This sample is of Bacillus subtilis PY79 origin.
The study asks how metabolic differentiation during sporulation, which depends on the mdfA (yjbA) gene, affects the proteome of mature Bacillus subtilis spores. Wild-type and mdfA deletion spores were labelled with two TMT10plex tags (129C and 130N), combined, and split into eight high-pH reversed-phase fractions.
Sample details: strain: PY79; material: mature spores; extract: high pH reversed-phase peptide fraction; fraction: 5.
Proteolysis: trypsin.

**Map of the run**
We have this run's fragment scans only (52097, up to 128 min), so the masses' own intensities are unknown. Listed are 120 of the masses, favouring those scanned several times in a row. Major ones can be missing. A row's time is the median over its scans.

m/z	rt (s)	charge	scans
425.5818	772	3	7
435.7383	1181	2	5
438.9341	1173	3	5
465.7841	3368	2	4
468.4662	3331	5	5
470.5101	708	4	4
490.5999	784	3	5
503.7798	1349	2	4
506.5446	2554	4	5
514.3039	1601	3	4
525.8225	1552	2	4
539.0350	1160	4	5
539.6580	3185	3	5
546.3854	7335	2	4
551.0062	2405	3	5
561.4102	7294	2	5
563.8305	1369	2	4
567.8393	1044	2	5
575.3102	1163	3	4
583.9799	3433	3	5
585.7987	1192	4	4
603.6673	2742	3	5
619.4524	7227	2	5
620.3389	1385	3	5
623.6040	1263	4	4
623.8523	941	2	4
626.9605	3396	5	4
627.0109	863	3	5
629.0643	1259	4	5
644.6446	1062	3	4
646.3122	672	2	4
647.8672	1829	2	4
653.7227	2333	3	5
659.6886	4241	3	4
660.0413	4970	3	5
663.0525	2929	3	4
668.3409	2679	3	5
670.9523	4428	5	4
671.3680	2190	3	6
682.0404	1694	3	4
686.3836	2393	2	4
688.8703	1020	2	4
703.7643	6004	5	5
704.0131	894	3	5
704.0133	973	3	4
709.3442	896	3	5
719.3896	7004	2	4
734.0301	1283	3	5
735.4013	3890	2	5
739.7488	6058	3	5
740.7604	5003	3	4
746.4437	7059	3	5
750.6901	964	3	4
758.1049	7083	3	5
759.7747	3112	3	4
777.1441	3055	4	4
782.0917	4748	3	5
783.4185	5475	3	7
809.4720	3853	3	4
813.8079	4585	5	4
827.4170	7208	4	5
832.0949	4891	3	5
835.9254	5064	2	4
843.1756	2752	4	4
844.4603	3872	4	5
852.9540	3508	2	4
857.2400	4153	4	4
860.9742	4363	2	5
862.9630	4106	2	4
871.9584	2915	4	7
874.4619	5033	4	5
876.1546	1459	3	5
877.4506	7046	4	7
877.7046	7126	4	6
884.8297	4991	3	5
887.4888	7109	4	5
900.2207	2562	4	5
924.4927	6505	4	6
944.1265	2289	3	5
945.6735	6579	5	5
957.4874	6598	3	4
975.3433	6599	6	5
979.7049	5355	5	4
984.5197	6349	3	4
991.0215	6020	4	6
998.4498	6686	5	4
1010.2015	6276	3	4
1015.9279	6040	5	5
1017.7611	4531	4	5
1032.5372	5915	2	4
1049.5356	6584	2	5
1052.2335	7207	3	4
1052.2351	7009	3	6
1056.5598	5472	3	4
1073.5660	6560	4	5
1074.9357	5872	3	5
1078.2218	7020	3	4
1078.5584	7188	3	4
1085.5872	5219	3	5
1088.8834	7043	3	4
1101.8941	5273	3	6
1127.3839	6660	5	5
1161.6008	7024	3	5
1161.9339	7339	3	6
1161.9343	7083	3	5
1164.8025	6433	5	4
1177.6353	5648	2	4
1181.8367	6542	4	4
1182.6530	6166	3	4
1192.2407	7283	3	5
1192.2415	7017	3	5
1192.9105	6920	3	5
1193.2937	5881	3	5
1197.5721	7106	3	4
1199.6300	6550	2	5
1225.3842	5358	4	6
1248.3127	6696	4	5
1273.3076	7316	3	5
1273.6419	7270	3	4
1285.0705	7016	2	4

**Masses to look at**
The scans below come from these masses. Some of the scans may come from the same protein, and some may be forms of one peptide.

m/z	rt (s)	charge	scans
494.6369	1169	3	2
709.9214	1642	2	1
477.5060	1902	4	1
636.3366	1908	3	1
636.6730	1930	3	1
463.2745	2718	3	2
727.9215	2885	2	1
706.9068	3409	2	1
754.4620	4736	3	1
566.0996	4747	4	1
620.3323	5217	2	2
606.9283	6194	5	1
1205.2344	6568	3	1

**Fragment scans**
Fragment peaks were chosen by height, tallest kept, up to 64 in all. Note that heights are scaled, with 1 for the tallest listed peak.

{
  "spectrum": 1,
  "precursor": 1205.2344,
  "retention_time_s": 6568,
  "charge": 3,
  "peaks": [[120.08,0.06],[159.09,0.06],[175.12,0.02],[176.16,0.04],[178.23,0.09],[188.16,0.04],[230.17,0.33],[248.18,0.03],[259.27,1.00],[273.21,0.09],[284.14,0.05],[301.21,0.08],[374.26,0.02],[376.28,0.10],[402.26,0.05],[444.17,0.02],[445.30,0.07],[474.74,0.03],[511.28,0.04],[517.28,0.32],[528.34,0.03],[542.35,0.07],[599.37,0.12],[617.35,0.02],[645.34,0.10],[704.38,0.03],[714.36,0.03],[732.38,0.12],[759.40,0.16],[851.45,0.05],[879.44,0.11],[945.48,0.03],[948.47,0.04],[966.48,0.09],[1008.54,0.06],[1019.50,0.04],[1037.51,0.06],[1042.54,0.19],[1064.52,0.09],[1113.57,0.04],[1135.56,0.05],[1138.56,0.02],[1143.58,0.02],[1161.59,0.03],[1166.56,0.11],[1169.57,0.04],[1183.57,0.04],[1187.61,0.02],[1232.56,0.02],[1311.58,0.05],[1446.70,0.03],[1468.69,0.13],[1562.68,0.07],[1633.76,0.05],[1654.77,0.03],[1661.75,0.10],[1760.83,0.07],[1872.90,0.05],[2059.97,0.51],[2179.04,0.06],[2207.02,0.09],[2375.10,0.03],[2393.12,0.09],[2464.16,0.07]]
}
Leading candidate: (+229.16)-SSEGFN(+0.98)SASDDNVIIGNVAFYGATSGEAYINGR selected as M+1
Confidence: 0.20
Lower-ranked matches: (+229.16)-SSEGFNSASDDNVIIGN(+0.98)VAFYGATSGEAYINGR selected as M+1 (0.20); (+229.16)-SSEGFNSASDDN(+0.98)VIIGNVAFYGATSGEAYINGR selected as M+1 (0.15); (+229.16)-SSEGFNSASDDNVIIGNVAFYGATSGEAYINGR selected as M+2 (0.05)
Matched peaks (first sequence): tag ion at 230.17; y8 at 879.44; y9 at 966.48; F immonium at 120.08; y9-H2O at 948.47; y9-H2O++ at 474.74; y22++ at 1143.58; y11 at 1138.56; y1 at 175.12

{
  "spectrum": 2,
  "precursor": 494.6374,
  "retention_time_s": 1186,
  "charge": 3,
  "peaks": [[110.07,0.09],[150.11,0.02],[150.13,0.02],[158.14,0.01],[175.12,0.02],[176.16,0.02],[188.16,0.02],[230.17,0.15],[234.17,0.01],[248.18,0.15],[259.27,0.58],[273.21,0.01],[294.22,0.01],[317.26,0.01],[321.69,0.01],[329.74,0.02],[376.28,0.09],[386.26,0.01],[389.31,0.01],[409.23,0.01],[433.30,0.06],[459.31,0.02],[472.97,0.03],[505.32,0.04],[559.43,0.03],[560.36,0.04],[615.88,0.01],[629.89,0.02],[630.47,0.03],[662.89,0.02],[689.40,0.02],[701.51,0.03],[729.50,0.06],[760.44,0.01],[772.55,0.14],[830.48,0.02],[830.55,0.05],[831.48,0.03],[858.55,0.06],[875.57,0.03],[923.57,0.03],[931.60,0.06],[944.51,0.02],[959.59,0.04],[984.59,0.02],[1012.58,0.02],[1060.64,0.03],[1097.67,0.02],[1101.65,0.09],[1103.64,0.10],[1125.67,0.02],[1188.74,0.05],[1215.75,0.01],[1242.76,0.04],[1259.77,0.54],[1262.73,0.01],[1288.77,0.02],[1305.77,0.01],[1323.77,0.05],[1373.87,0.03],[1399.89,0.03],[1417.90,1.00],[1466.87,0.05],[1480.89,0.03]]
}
Leading candidate: (+229.16)-K(+229.16)AAETM(+15.99)K(+229.16)
Confidence: 0.90
Matched peaks: tag ion at 230.17; y1 at 376.28; b3 at 729.50; b4 at 858.55; a5 at 931.60; a4 at 830.55; b5 at 959.59; y3-CH4SO at 560.36; a3 at 701.51; a2 at 630.47; y6-CH4SO at 831.48; a1 at 559.43; b2++ at 329.74; y2-CH4SO at 459.31; y4-CH4SO at 689.40; b1++ at 294.22; y5-CH4SO at 760.44

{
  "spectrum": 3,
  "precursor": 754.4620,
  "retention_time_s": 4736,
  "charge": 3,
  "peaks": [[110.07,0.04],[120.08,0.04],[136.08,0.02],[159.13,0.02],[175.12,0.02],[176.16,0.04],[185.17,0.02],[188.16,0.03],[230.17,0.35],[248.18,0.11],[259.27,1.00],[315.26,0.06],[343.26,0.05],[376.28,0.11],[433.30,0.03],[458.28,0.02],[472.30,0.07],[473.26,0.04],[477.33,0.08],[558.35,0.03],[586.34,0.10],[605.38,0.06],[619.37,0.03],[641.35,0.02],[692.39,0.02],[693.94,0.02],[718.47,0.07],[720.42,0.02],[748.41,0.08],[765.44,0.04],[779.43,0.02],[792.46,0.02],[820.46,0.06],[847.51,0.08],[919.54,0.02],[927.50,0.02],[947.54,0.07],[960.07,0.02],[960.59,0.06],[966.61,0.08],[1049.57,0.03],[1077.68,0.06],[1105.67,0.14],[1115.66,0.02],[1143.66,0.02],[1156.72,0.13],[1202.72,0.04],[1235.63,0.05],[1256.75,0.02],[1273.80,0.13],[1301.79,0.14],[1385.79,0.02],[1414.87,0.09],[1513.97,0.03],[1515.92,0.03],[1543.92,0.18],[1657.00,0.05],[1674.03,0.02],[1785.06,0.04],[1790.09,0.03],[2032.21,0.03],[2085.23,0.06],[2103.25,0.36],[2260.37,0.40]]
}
Leading candidate: (+229.16)-LEFEK(+229.16)PVIELQTK(+229.16)
Confidence: 0.99
Matched peaks: tag ion at 230.17; b9 at 1543.92; b5 at 1105.67; b7 at 1301.79; y8 at 1156.72; a7 at 1273.80; y1 at 376.28; b8 at 1414.87; b4 at 748.41; y5 at 847.51; y2 at 477.33; b2 at 472.30; y4 at 718.47; y6 at 960.59; y3 at 605.38; a5 at 1077.68; a1 at 315.26; b10 at 1657.00; b1 at 343.26; b6 at 1202.72; b11 at 1785.06; F immonium at 120.08; b3 at 619.37; y9 at 1513.97; y11 at 1790.09; a9 at 1515.92; a4 at 720.42; y12++ at 960.07

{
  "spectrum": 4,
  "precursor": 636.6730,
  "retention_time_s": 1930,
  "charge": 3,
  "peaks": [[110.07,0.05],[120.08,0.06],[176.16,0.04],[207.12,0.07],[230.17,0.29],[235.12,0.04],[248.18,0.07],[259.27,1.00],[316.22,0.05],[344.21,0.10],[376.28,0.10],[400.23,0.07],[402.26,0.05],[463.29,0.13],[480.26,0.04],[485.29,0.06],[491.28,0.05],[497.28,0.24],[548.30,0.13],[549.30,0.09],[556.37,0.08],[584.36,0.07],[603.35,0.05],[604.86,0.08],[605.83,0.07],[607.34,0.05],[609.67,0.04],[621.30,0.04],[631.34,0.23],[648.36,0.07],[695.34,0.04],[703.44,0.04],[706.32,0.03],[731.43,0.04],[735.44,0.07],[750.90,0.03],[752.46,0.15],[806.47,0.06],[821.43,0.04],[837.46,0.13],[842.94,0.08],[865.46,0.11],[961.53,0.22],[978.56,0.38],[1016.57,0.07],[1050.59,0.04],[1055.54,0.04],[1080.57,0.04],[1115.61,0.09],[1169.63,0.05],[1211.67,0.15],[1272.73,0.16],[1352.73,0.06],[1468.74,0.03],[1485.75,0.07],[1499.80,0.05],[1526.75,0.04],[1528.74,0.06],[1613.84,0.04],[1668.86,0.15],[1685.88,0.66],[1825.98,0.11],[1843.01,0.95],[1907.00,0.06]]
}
Leading candidate: (+229.16)-NFGM(+15.99)PHPEGYRK(+229.16) selected as M+1
Confidence: 0.99
Matched peaks: y6 at 978.56; tag ion at 230.17; b4-CH4SO at 631.34; y6-NH3 at 961.53; y4 at 752.46; b3 at 548.30; a2 at 463.29; b6-CH4SO at 865.46; y1 at 376.28; b1 at 344.21; y4-NH3 at 735.44; F immonium at 120.08; y10-CH4SO at 1352.73; parent at 1907.00; b2 at 491.28; H immonium at 110.07; y11-CH4SO at 1499.80; a1 at 316.22; b4 at 695.34

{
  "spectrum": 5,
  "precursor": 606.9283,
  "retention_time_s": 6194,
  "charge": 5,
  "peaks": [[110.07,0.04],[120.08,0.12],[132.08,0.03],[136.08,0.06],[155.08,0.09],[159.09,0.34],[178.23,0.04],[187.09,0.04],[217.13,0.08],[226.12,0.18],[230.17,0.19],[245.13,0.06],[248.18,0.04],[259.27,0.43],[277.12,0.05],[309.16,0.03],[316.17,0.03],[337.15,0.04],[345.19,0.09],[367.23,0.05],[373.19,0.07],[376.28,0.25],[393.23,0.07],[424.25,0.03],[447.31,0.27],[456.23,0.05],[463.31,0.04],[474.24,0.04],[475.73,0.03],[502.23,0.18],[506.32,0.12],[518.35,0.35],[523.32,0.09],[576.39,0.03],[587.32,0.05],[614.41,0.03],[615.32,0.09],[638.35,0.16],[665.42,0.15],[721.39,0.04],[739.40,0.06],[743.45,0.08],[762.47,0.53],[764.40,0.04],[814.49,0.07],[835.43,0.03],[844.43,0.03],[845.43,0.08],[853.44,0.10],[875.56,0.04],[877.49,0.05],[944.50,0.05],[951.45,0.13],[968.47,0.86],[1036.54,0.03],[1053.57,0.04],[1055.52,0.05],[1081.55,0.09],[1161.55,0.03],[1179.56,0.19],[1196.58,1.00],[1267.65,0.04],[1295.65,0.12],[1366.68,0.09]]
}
Leading candidate: unassigned

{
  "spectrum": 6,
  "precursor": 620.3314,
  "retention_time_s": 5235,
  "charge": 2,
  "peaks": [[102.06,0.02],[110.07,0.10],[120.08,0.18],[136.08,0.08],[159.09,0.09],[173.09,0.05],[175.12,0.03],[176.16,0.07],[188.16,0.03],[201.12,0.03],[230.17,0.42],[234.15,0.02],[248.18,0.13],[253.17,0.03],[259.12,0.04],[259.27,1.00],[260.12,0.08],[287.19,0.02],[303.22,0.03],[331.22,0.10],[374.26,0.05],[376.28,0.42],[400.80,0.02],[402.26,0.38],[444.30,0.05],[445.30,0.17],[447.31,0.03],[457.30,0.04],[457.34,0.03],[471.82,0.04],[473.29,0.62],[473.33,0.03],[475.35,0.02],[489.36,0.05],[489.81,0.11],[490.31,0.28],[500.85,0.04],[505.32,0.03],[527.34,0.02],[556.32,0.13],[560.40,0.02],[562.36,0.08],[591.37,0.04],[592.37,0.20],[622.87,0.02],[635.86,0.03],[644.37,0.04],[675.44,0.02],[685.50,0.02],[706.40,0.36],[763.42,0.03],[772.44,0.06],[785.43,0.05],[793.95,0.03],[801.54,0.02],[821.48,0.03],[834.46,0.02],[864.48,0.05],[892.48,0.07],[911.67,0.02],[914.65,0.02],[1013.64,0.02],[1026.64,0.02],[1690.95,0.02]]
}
Leading candidate: unknown

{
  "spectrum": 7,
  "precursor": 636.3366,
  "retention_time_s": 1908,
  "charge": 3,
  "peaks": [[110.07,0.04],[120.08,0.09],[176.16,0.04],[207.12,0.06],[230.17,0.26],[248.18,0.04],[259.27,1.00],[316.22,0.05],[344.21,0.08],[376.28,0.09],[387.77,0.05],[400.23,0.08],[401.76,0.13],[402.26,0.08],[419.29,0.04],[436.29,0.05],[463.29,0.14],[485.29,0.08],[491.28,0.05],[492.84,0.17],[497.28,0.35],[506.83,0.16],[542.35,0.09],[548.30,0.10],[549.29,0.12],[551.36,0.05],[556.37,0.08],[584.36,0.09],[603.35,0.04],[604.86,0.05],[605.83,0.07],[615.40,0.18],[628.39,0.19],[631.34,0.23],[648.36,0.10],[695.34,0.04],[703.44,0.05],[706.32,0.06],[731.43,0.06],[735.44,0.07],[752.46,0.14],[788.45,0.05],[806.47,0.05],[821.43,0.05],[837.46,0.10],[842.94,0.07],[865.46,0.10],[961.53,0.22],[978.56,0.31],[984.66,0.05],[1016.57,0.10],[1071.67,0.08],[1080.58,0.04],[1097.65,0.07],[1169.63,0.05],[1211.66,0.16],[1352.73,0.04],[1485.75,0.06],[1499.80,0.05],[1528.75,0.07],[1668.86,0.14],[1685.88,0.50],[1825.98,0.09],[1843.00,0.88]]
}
Leading candidate: (+229.16)-NFGM(+15.99)PHPEGYRK(+229.16)
Confidence: 0.99
Matched peaks: y6 at 978.56; tag ion at 230.17; b4-CH4SO at 631.34; y6-NH3 at 961.53; y4 at 752.46; a2 at 463.29; b3 at 548.30; b6-CH4SO at 865.46; F immonium at 120.08; y1 at 376.28; b1 at 344.21; y4-NH3 at 735.44; a1 at 316.22; y11-CH4SO at 1499.80; b2 at 491.28; y10-CH4SO at 1352.73; b4 at 695.34; H immonium at 110.07

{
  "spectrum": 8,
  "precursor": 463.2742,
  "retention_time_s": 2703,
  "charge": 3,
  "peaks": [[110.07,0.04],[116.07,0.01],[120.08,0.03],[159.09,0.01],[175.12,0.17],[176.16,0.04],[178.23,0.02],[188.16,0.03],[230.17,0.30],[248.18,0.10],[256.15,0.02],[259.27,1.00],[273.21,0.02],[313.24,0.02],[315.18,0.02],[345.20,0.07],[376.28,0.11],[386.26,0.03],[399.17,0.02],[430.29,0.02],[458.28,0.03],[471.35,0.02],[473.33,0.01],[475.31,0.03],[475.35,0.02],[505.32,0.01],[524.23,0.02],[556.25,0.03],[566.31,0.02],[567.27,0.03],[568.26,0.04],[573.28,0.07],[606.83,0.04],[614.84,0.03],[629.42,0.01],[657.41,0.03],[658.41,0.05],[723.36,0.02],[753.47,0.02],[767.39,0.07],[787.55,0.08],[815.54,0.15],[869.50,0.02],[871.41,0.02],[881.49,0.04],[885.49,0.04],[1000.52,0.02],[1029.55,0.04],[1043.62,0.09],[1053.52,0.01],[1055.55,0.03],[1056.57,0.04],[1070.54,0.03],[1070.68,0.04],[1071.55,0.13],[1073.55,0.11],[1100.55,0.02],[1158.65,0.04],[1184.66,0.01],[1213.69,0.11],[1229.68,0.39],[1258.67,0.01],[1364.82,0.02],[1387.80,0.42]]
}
Leading candidate: (+229.16)-N(+0.98)LK(+229.16)PWDR
Confidence: 0.90
Matched peaks: parent at 1387.80; tag ion at 230.17; y1 at 175.12; b3 at 815.54; b6 at 1213.69; y6 at 1043.62; a3 at 787.55; b1 at 345.20; y4 at 573.28; y4-NH3 at 556.25; b2 at 458.28; a2 at 430.29; W immonium at 159.09

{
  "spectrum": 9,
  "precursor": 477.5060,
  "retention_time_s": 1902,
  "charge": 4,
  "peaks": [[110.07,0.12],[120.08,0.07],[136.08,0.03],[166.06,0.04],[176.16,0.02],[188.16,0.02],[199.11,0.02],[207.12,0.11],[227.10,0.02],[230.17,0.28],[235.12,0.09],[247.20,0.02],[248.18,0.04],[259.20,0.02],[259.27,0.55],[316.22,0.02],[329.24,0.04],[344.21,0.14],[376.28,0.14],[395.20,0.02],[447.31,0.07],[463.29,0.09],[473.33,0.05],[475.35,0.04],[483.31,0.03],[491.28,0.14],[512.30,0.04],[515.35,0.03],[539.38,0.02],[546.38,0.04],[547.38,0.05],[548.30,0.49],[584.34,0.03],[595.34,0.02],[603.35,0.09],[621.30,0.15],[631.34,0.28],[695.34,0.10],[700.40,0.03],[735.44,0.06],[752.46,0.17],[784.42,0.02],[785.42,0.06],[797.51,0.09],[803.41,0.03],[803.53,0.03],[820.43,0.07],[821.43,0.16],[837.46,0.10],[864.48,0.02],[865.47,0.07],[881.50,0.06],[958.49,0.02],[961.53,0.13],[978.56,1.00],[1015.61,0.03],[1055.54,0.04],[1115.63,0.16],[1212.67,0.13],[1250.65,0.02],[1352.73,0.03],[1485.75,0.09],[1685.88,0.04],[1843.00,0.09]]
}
Same neutral mass as scan 7, in a different charge state and at about the same time. Shared peaks include scan 7's b1, b2, b3, b4, y1, y4 and y6.
Leading candidate: (+229.16)-NFGM(+15.99)PHPEGYRK(+229.16)
Confidence: 0.99
Matched peaks: y6 at 978.56; b3 at 548.30; tag ion at 230.17; b4-CH4SO at 631.34; y4 at 752.46; y1 at 376.28; b2 at 491.28; b1 at 344.21; y6-NH3 at 961.53; y8 at 1212.67; H immonium at 110.07; PH-CO internal at 207.12; b4 at 695.34; PH internal at 235.12; a2 at 463.29; F immonium at 120.08; y4-NH3 at 735.44; y5 at 881.50; y2-NH3 at 515.35; Y immonium at 136.08; y10-CH4SO at 1352.73; y5-NH3 at 864.48; PE-CO internal at 199.11; a1 at 316.22; PE internal at 227.10

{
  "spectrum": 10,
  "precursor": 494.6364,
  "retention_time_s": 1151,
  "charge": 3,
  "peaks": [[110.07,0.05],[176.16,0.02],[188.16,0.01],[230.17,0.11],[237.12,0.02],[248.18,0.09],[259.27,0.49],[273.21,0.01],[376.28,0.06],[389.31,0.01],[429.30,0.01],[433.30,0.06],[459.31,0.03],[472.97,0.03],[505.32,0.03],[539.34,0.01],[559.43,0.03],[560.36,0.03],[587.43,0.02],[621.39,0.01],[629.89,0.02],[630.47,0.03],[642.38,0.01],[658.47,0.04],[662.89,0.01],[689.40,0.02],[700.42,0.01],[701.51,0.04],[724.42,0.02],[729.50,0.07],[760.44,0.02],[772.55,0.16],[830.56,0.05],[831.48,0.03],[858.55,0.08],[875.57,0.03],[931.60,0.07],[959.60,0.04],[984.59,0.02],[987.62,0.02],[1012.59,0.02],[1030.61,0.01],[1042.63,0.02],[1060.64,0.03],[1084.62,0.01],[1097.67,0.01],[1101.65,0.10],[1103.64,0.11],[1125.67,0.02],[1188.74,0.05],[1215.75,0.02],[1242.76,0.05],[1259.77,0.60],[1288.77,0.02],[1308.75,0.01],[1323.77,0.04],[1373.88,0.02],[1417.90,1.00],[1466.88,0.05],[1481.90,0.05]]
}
Same precursor as scan 2. Recurring here: scan 2's b3, b4, b5 and y1.
Leading candidate: (+229.16)-K(+229.16)AAETM(+15.99)K(+229.16)
Confidence: 0.90
Matched peaks: tag ion at 230.17; b4 at 858.55; b3 at 729.50; a5 at 931.60; y1 at 376.28; parent at 1481.90; b5 at 959.60; a3 at 701.51; b2 at 658.47; a1 at 559.43; y3-CH4SO at 560.36; y6-CH4SO at 831.48; y2-CH4SO at 459.31; a2 at 630.47; b1 at 587.43; y4-CH4SO at 689.40; b6-CH4SO at 1042.63; y5-CH4SO at 760.44

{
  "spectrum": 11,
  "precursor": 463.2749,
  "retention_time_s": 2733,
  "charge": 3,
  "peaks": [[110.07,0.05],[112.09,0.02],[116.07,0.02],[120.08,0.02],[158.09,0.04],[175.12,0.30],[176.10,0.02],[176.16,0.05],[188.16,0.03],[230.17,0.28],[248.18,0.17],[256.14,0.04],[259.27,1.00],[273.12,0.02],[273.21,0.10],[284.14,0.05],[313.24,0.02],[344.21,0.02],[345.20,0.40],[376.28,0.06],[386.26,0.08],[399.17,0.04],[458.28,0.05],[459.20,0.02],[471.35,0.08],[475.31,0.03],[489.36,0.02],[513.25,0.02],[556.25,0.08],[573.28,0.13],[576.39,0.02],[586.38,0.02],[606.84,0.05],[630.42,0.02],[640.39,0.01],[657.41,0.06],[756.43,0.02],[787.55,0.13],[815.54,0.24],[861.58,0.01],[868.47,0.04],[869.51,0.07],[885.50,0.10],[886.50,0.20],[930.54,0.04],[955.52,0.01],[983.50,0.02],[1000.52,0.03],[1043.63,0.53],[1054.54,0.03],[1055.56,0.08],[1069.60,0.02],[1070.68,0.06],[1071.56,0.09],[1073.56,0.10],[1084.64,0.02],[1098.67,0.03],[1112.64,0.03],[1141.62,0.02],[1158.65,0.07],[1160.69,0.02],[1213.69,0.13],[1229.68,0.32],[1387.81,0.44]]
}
Same precursor as scan 8. Recurring here: that scan's b1, b2, b3, b6, y1, y4 and y6.
Leading candidate: (+229.16)-N(+0.98)LK(+229.16)PWDR
Confidence: 0.98
Matched peaks: y6 at 1043.63; parent at 1387.81; b1 at 345.20; y1 at 175.12; tag ion at 230.17; b3 at 815.54; y4 at 573.28; b6 at 1213.69; a3 at 787.55; y4-NH3 at 556.25; a5 at 1070.68; b2 at 458.28; y5 at 930.54; y1-NH3 at 158.09; PWD internal at 399.17; b5 at 1098.67; K(+229.16)PWD internal at 756.43; y3-NH3 at 459.20; y2-NH3 at 273.12; R-NH3 immonium at 112.09

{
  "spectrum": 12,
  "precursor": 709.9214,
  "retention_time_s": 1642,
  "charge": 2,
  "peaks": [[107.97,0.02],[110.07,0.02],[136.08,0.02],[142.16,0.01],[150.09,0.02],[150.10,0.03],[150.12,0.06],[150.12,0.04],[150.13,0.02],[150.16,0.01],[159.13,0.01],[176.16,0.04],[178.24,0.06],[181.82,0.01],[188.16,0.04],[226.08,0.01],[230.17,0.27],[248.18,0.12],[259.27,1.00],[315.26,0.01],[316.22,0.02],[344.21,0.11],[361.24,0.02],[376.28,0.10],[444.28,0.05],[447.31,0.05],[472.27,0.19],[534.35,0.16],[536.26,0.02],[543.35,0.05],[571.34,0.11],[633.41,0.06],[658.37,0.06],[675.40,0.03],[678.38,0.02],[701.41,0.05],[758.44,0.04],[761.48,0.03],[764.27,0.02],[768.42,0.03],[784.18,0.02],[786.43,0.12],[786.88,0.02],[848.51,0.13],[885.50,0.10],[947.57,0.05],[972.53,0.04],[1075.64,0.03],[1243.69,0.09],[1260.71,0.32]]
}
Leading candidate: (+229.16)-NQVSQVSAK(+229.16)
Confidence: 0.99
Matched peaks: tag ion at 230.17; b2 at 472.27; y3 at 534.35; y6 at 848.51; b5 at 786.43; b1 at 344.21; b3 at 571.34; y1 at 376.28; b6 at 885.50; y4 at 633.41; b4 at 658.37; a2 at 444.28; y7 at 947.57; parent-NH3++ at 701.41; a3 at 543.35; y2 at 447.31; a5 at 758.44; b7 at 972.53; y5 at 761.48; b5-H2O at 768.42; y8 at 1075.64; a1 at 316.22

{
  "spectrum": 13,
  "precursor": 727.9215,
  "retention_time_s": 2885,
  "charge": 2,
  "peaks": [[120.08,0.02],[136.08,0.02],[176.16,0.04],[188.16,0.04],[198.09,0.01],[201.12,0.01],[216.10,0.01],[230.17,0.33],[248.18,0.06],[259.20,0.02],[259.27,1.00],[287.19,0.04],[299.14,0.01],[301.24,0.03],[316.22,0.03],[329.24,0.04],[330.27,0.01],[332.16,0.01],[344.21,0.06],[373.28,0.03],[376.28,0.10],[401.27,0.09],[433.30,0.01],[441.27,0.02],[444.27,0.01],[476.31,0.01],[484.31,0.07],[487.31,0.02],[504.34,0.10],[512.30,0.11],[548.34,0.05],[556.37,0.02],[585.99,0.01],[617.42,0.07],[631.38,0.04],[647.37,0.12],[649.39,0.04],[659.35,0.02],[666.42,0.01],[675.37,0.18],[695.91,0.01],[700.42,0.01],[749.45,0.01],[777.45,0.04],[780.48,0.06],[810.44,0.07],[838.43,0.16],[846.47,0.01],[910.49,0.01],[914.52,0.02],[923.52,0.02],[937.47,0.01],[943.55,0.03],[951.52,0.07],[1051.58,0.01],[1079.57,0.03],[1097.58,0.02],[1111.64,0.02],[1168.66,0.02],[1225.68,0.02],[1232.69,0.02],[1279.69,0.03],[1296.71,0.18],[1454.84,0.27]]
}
Leading candidate: (+229.16)-GGPAYYIQK(+229.16)
Confidence: 0.99
Matched peaks: tag ion at 230.17; parent at 1454.84; b5 at 675.37; b6 at 838.43; a5 at 647.37; b4 at 512.30; y1 at 376.28; y2 at 504.34; a6 at 810.44; a4 at 484.31; b7 at 951.52; y3 at 617.42; b2 at 344.21; y4 at 780.48; b1 at 287.19; y5 at 943.55; a2 at 316.22; b8 at 1079.57; y8 at 1168.66; Y immonium at 136.08; y2-NH3 at 487.31; y7 at 1111.64; a1 at 259.20; a7 at 923.52; b3 at 441.27; PAY internal at 332.16; a8 at 1051.58

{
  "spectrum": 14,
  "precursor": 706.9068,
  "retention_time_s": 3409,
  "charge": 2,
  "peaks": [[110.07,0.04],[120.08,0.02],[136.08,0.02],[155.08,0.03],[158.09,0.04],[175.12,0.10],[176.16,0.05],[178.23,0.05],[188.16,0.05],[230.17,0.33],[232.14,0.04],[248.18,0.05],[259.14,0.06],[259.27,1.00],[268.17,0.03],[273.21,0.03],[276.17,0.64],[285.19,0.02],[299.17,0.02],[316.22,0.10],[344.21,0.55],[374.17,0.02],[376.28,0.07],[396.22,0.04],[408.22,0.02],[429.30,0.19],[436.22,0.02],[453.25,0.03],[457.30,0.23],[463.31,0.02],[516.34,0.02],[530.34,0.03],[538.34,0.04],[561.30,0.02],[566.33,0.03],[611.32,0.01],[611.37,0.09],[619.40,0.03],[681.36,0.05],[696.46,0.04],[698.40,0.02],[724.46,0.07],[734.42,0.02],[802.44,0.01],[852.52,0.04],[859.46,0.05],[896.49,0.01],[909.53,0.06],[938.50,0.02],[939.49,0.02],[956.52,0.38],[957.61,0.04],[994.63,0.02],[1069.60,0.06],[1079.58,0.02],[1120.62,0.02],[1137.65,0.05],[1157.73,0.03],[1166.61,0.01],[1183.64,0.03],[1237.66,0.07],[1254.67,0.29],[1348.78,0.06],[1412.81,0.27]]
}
Leading candidate: (+229.16)-NIPGLQGIDTR
Confidence: 0.99
Matched peaks: y2 at 276.17; b1 at 344.21; y9 at 956.52; tag ion at 230.17; parent at 1412.81; b2 at 457.30; a2 at 429.30; y1 at 175.12; a1 at 316.22; b4 at 611.37; b5 at 724.46; b7 at 909.53; y2-NH3 at 259.14; y10 at 1069.60; y8 at 859.46; b9 at 1137.65; PGLQ internal at 396.22; y1-NH3 at 158.09; a5 at 696.46; b6 at 852.52; PGLQG internal at 453.25; PG internal at 155.08; PGLQGI internal at 566.33; IPG internal at 268.17; y5 at 561.30; parent-NH3++ at 698.40; b9-NH3 at 1120.62; y9-NH3 at 939.49; GLQ internal at 299.17; y3-NH3 at 374.17; y9-H2O at 938.50; y7 at 802.44

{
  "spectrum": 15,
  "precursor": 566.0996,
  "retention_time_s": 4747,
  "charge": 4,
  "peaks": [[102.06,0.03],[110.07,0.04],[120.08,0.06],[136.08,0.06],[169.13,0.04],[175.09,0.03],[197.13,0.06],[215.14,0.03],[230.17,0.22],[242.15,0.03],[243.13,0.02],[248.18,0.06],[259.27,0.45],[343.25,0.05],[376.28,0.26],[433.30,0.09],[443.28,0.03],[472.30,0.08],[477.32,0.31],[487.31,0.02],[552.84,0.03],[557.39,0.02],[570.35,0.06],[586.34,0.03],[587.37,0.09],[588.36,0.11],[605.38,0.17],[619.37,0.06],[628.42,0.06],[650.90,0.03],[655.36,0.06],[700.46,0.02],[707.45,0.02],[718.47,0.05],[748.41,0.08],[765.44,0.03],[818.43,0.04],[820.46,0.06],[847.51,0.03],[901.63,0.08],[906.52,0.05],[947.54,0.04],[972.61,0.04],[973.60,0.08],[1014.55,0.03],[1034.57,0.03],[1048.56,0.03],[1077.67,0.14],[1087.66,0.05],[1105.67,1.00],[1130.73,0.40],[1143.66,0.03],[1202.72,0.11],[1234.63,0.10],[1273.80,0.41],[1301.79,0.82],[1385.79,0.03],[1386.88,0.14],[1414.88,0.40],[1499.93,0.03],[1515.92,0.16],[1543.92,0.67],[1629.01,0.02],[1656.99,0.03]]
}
Same neutral mass as scan 3, in a different charge state and at about the same time. Recurring here: scan 3's b8, b9, b10, y1, y2, y3, y4 and y5.
Leading candidate: (+229.16)-LEFEK(+229.16)PVIELQTK(+229.16)
Confidence: 0.99
Matched peaks: b5 at 1105.67; b7 at 1301.79; b9 at 1543.92; a7 at 1273.80; b8 at 1414.88; y2 at 477.32; y1 at 376.28; tag ion at 230.17; y3 at 605.38; a9 at 1515.92; a5 at 1077.67; a8 at 1386.88; y3-NH3 at 588.36; b6 at 1202.72; y3-H2O at 587.37; b4 at 748.41; b2 at 472.30; y8-NH3++ at 570.35; F immonium at 120.08; b3 at 619.37; PV internal at 197.13; b1 at 343.25; b5-H2O at 1087.66; y4 at 718.47; PV-CO internal at 169.13; b10 at 1656.99; E immonium at 102.06; LQ internal at 242.15; y5 at 847.51; IE-CO internal at 215.14; EK(+229.16) internal at 487.31; IE internal at 243.13; a10 at 1629.01; y4-H2O at 700.46

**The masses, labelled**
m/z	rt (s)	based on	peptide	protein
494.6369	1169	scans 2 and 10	(+229.16)-K(+229.16)AAETM(+15.99)K(+229.16)	accA
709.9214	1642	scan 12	(+229.16)-NQVSQVSAK(+229.16)	pyrAA
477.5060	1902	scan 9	(+229.16)-NFGM(+15.99)PHPEGYRK(+229.16)	accA
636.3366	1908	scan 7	(+229.16)-NFGM(+15.99)PHPEGYRK(+229.16)	accA
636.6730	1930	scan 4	(+229.16)-NFGM(+15.99)PHPEGYRK(+229.16) selected as M+1	accA
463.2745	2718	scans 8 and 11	(+229.16)-N(+0.98)LK(+229.16)PWDR	accA
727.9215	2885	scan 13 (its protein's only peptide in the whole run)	(+229.16)-GGPAYYIQK(+229.16)	alsT (rests on one peptide)
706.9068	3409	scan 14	(+229.16)-NIPGLQGIDTR	pyrAA
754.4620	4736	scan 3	(+229.16)-LEFEK(+229.16)PVIELQTK(+229.16)	accA
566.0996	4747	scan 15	(+229.16)-LEFEK(+229.16)PVIELQTK(+229.16)	accA
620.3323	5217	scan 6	unassigned	-
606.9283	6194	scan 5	unassigned	-
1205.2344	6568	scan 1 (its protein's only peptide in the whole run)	(+229.16)-SSEGFN(+0.98)SASDDNVIIGNVAFYGATSGEAYINGR selected as M+1 (only a guess)	gltA, if the peptide is right (rests on one peptide)

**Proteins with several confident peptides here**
- Scans 2, 3, 4, 7, 8, 9, 10, 11 and 15: 4 peptides of Acetyl-coenzyme A carboxylase carboxyl transferase subunit alpha (accA, O34847). These scans cover residues 5-17, 53-59, 127-138 and 242-248 of its 325 residues.
- Scans 12 and 14: 2 peptides of Carbamoyl phosphate synthase pyrimidine-specific small chain (pyrAA, P25993). These scans cover residues 104-114 and 152-160 of its 364 residues.